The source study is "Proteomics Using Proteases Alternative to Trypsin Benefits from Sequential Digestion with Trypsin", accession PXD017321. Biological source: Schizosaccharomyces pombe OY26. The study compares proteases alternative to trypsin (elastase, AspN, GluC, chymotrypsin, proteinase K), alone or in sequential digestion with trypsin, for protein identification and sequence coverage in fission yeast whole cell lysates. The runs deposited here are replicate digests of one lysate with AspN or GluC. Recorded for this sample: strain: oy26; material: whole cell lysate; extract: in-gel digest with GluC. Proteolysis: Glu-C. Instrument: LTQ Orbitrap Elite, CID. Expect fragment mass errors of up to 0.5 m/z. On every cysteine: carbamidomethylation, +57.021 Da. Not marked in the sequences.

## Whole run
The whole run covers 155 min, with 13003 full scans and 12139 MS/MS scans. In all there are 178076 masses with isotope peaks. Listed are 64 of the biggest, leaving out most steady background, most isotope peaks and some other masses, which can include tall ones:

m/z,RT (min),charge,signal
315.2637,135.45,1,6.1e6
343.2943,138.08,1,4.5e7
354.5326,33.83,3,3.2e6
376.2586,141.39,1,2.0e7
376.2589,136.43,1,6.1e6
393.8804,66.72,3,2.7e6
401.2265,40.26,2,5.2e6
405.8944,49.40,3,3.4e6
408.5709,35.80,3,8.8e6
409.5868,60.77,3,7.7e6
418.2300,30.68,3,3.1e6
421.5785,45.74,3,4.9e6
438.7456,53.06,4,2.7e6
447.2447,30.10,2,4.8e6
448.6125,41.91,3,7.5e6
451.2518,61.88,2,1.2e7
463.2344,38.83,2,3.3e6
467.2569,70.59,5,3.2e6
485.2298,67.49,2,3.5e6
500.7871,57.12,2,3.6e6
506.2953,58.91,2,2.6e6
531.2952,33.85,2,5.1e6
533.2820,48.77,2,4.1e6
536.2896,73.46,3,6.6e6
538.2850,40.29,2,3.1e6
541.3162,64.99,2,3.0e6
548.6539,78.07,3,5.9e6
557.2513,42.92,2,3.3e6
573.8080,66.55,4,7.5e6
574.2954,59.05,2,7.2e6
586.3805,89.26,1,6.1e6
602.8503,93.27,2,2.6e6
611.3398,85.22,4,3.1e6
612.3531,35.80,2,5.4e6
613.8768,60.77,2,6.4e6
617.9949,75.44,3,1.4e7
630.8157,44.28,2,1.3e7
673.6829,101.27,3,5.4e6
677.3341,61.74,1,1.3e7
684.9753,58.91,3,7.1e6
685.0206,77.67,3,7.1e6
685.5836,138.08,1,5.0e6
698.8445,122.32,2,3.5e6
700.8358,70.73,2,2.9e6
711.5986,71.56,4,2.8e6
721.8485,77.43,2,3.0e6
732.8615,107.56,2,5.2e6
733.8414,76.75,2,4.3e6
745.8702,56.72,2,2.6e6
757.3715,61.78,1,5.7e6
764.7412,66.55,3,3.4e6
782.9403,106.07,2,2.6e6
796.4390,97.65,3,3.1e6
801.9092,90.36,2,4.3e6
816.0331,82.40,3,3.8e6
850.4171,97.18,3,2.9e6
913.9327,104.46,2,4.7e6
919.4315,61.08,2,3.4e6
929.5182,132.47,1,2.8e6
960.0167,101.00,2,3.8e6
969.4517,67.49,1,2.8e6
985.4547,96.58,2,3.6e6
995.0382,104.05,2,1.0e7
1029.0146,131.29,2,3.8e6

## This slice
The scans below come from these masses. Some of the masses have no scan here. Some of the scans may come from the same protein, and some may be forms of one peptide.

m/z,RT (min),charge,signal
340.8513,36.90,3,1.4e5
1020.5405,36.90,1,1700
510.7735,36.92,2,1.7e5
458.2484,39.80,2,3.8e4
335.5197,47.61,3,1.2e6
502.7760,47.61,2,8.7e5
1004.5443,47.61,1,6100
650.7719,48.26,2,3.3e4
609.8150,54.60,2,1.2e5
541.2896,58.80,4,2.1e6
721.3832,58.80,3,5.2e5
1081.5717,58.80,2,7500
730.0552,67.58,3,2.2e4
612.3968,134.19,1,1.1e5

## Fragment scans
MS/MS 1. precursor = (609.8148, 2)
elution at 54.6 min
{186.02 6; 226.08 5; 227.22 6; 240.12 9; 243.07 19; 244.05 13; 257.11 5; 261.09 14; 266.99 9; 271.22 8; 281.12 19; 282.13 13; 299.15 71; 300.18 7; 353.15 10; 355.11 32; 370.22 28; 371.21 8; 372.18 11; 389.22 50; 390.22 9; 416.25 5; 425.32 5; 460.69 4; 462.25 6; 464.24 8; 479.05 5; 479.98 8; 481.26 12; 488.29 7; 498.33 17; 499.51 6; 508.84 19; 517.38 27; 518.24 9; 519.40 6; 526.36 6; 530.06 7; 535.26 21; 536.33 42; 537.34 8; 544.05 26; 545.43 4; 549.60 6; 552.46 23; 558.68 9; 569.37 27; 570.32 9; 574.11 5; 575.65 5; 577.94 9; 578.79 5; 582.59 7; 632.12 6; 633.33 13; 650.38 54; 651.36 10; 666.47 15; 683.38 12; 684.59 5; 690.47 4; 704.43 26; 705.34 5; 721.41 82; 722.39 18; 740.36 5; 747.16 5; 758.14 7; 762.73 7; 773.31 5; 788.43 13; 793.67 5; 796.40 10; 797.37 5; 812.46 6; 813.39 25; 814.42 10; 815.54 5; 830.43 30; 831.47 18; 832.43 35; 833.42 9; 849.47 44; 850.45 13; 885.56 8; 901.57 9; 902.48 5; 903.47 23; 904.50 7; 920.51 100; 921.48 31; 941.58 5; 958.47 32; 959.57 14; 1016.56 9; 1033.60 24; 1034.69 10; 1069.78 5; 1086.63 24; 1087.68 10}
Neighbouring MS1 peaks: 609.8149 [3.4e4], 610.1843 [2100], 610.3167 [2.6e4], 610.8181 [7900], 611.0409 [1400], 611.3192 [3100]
Suggested sequence: NALAQANFKQN [99%]
Peak labels: 261.09 (y2); 389.22 (y3); 536.33 (y4); 650.38 (y5); 721.41 (y6); 849.47 (y7); 425.32 (y7++); 920.51 (y8); 1033.60 (y9); 517.38 (y9++); 299.15 (b3); 370.22 (b4); 498.33 (b5); 569.37 (b6); 683.38 (b7); 830.43 (b8); 958.47 (b9); 1086.63 (b10); 243.07 (y2-H2O); 633.33 (y5-NH3); 704.43 (y6-NH3); 832.43 (y7-NH3); 903.47 (y8-NH3); 1016.56 (y9-NH3); 281.12 (b3-H2O); 353.15 (b4-NH3); 481.26 (b5-NH3); 812.46 (b8-H2O); 813.39 (b8-NH3); 941.58 (b9-NH3); 271.22 (a3); 390.22 (y3 iso1); 499.51 (b5 iso1); 537.34 (y4 iso1); 570.32 (b6 iso1); 651.36 (y5 iso1); 705.34 (y6-NH3 iso1); 722.39 (y6 iso1); 814.42 (b8-NH3 iso1); 831.47 (b8 iso1); 833.42 (y7-NH3 iso1); 850.45 (y7 iso1); 904.50 (y8-NH3 iso1); 921.48 (y8 iso1); 959.57 (b9 iso1); 1034.69 (y9 iso1); 1087.68 (b10 iso1)

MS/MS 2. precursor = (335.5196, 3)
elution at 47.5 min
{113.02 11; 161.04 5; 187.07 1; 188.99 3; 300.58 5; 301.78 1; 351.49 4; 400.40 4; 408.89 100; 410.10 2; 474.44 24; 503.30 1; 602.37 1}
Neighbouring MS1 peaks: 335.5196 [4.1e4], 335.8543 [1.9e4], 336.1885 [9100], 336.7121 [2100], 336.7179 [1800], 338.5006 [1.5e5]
Suggested sequence: GMDVVKKVE [99%]
Peak labels: 503.30 (y4); 602.37 (y5); 351.49 (y6++); 408.89 (y7++); 474.44 (y8++); 188.99 (b2); 161.04 (a2)

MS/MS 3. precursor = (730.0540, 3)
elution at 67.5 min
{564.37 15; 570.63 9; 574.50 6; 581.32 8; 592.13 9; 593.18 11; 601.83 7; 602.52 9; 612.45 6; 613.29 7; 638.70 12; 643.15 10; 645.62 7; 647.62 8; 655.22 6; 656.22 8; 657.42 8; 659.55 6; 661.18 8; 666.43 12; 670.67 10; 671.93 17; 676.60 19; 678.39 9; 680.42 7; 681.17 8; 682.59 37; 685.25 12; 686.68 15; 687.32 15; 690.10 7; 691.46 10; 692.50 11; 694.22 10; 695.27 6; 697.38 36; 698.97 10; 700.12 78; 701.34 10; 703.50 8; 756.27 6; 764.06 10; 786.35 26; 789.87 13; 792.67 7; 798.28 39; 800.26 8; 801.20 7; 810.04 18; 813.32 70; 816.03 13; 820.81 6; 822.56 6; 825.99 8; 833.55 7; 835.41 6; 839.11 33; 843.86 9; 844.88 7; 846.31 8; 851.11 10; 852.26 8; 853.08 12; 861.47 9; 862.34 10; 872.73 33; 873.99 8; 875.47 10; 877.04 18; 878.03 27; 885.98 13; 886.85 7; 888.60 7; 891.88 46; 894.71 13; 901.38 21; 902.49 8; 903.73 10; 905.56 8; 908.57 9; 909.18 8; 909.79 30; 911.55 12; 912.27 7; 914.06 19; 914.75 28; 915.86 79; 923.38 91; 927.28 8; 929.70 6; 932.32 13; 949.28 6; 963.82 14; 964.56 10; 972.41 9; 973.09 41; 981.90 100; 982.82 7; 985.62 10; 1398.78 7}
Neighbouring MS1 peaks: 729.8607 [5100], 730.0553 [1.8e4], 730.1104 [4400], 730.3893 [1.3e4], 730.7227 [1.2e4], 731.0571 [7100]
Suggested sequence: [+26.0157]-SLGSNSGATRARIVIDKCGTV [80%]; alternatively other [20%]
Peak labels: 564.37 (y5); 909.79 (y17++); 981.90 (y19++); 593.18 (b12++); 698.97 (b14++); 813.32 (b16++); 877.04 (b17++); 985.62 (b19++)

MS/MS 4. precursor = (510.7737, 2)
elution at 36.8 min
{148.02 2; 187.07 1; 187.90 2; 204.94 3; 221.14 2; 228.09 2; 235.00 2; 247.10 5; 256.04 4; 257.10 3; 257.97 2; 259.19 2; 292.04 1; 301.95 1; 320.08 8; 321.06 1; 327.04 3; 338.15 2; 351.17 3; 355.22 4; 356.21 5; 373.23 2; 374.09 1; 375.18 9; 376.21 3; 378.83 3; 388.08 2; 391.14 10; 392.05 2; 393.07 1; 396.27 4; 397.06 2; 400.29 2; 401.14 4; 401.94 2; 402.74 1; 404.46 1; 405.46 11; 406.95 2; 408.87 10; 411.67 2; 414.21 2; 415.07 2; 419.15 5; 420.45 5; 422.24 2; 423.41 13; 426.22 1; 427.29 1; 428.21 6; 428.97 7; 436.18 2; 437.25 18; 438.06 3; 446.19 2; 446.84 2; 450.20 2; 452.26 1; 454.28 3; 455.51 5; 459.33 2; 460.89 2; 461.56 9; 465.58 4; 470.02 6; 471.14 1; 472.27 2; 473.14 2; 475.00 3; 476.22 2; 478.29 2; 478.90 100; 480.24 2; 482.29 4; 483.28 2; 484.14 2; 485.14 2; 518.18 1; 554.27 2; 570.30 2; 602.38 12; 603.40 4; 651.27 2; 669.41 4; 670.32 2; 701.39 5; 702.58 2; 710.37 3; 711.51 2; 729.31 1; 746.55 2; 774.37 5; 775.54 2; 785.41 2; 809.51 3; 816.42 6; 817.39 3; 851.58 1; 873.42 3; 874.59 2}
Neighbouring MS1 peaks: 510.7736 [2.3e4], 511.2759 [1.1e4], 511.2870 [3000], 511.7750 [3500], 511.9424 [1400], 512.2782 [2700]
Compared with scan 2, the neutral mass is about 16.00 Da heavier. Recurring here: scan 2's y5 and y7++. Shifted by that mass: scan 2's b2 to 204.94.
Suggested sequence: GM[+15.9949]DVVKKVE [99%]
Peak labels: 148.02 (y1); 247.10 (y2); 375.18 (y3); 602.38 (y5); 701.39 (y6); 816.42 (y7); 408.87 (y7++); 204.94 (b2); 320.08 (b3); 419.15 (b4); 774.37 (b7); 873.42 (b8); 437.25 (b8++); 401.14 (b4-H2O); 391.14 (a4); 376.21 (y3 iso1); 603.40 (y5 iso1); 702.58 (y6 iso1); 775.54 (b7 iso1); 817.39 (y7 iso1); 874.59 (b8 iso1)

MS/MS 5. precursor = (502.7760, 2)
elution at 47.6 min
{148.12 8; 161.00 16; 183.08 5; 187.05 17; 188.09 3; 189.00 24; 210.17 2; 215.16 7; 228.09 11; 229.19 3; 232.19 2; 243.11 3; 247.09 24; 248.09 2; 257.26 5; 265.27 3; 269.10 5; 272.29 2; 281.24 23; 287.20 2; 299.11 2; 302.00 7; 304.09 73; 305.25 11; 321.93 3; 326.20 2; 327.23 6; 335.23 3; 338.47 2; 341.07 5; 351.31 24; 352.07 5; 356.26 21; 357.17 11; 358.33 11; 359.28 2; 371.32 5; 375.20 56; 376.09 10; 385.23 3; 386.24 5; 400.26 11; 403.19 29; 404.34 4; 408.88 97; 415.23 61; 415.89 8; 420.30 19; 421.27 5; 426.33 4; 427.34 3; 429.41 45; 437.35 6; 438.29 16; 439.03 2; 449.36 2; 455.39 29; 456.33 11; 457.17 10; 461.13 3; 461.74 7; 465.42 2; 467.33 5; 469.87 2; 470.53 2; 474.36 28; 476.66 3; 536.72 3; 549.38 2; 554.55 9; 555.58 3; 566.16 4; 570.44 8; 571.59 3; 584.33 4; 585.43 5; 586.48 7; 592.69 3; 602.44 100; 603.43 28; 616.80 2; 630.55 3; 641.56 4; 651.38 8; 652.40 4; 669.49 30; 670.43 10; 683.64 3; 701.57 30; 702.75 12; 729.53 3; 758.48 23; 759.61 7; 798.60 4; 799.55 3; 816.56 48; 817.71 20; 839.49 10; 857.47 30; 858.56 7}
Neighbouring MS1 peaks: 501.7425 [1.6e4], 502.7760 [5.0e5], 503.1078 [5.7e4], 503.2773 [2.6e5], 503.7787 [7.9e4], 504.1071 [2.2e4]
The same neutral mass as scan 2, in a different charge state and at about the same time. Recurring here: scan 2's b2, y5, y6++, y7++ and y8++.
Suggested sequence: GMDVVKKVE [98%]
Peak labels: 148.12 (y1); 247.09 (y2); 375.20 (y3); 602.44 (y5); 701.57 (y6); 351.31 (y6++); 816.56 (y7); 408.88 (y7++); 474.36 (y8++); 189.00 (b2); 304.09 (b3); 403.19 (b4); 758.48 (b7); 857.47 (b8); 429.41 (b8++); 385.23 (b4-H2O); 839.49 (b8-H2O); 161.00 (a2); 376.09 (y3 iso1); 404.34 (b4 iso1); 603.43 (y5 iso1); 702.75 (y6 iso1); 759.61 (b7 iso1); 817.71 (y7 iso1); 858.56 (b8 iso1)

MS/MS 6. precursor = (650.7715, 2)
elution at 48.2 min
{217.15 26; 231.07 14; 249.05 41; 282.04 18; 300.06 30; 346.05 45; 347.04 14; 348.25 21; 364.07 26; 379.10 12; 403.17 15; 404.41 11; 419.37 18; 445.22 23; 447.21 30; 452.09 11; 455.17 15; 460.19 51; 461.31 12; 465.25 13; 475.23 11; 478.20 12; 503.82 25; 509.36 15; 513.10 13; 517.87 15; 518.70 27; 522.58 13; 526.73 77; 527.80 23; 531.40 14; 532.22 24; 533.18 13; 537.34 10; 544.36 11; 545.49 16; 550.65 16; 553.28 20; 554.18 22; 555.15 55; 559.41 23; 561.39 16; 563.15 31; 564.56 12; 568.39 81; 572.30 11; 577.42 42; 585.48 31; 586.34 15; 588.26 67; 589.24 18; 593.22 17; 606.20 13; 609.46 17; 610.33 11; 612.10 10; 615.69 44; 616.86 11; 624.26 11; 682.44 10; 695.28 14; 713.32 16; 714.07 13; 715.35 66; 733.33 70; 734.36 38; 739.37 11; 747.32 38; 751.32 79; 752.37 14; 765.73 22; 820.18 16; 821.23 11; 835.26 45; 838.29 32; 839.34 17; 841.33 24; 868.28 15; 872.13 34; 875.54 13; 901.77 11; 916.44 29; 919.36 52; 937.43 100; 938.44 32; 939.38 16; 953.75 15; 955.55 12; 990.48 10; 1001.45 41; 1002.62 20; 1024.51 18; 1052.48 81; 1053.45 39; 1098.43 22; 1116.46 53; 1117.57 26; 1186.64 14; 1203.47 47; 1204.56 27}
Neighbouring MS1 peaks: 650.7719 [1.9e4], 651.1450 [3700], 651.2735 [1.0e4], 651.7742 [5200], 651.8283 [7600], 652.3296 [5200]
Suggested sequence: PSDCKYSVDTE [99%]
Peak labels: 249.05 (y2); 364.07 (y3); 713.32 (y6); 841.33 (y7); 1001.45 (y8); 1116.46 (y9); 1203.47 (y10); 300.06 (b3); 460.19 (b4); 588.26 (b5); 751.32 (b6); 838.29 (b7); 937.43 (b8); 1052.48 (b9); 526.73 (b9++); 577.42 (b10++); 231.07 (y2-H2O); 445.22 (y4-H2O); 532.22 (y5-H2O); 695.28 (y6-H2O); 1098.43 (y9-H2O); 282.04 (b3-H2O); 733.33 (b6-H2O); 919.36 (b8-H2O); 461.31 (b4 iso1); 589.24 (b5 iso1); 734.36 (b6-H2O iso1); 752.37 (b6 iso1); 839.34 (b7 iso1); 938.44 (b8 iso1); 1002.62 (y8 iso1); 1053.45 (b9 iso1); 1117.57 (y9 iso1); 1204.56 (y10 iso1)

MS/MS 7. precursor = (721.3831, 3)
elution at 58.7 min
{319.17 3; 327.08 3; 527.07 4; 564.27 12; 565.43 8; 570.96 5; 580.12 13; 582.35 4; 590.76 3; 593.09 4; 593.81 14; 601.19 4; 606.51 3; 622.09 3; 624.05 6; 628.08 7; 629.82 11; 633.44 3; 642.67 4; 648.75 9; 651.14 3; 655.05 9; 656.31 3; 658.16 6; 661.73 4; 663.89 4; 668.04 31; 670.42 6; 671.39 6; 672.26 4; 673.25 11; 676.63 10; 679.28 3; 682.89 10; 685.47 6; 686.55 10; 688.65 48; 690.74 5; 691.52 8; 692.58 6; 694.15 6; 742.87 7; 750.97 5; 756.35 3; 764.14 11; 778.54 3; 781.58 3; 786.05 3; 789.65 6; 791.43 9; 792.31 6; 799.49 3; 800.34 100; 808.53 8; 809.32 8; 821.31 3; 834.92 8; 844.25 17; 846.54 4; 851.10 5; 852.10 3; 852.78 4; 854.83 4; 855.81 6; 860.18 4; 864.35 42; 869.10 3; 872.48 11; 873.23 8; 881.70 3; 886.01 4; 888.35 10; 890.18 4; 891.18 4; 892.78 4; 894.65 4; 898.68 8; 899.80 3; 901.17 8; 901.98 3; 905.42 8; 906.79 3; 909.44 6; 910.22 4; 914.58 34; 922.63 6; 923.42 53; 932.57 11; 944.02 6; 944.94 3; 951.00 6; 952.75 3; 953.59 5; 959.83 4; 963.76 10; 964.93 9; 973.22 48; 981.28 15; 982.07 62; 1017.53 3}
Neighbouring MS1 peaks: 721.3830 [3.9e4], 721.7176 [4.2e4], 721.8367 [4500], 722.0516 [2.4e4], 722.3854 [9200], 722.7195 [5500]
Suggested sequence: SLGSNSGATRARIVIDKCGTV [99%]
Peak labels: 564.27 (y5); 679.28 (y6); 809.32 (y15++); 655.05 (y19+++); 580.12 (b12++); 800.34 (b16++); 864.35 (b17++); 963.76 (b19-H2O++); 629.82 (b18+++ or y18-H2O+++); 648.75 (b19+++ or y19-H2O+++)

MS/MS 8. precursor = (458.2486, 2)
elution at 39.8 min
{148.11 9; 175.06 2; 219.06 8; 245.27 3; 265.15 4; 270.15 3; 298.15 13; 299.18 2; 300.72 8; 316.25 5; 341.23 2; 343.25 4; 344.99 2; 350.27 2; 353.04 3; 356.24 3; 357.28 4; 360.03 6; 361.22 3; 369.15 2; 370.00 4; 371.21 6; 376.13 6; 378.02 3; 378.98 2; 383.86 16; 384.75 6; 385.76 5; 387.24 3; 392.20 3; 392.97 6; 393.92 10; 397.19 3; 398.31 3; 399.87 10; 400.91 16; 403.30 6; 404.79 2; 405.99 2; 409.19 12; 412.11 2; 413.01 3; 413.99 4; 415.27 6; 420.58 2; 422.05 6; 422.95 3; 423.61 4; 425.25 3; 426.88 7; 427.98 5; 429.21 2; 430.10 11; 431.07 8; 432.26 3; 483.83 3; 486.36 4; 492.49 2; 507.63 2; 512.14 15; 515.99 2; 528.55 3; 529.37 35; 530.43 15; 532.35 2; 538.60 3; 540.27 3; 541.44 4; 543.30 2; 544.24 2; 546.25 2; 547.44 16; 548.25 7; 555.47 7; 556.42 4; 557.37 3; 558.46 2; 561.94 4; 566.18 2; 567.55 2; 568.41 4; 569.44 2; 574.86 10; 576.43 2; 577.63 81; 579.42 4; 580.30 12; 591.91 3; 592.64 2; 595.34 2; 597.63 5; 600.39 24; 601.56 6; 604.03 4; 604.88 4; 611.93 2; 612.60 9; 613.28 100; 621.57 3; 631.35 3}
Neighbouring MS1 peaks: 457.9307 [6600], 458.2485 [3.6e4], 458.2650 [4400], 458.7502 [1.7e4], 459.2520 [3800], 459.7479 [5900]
Suggested sequence: none found

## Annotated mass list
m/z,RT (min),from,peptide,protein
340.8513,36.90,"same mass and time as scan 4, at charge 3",GM[+15.9949]DVVKKVE,ppi1
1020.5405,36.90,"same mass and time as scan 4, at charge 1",GM[+15.9949]DVVKKVE,ppi1
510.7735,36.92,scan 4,GM[+15.9949]DVVKKVE,ppi1
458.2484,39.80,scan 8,unknown,-
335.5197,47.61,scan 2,GMDVVKKVE,ppi1
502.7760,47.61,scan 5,GMDVVKKVE,ppi1
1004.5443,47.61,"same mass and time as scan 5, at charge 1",GMDVVKKVE,ppi1
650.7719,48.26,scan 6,PSDCKYSVDTE,str3
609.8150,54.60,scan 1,NALAQANFKQN,str3
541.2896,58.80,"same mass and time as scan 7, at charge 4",SLGSNSGATRARIVIDKCGTV,ppi1
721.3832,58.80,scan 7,SLGSNSGATRARIVIDKCGTV,ppi1
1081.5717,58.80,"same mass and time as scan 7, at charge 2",SLGSNSGATRARIVIDKCGTV,ppi1
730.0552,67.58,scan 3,[+26.0157]-SLGSNSGATRARIVIDKCGTV (uncertain),"ppi1, if the peptide is right"
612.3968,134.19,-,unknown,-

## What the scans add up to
- Scans 1 and 6: 2 peptides of Cystathionine beta-lyase (str3, O94350). These scans cover residues 2-12 and 380-390 of its 390 residues.
- Scans 2, 4, 5 and 7: 2 peptides of Peptidyl-prolyl cis-trans isomerase (ppi1, P18253). These scans cover residues 133-162 of its 162 residues. Scan 3 may belong here too.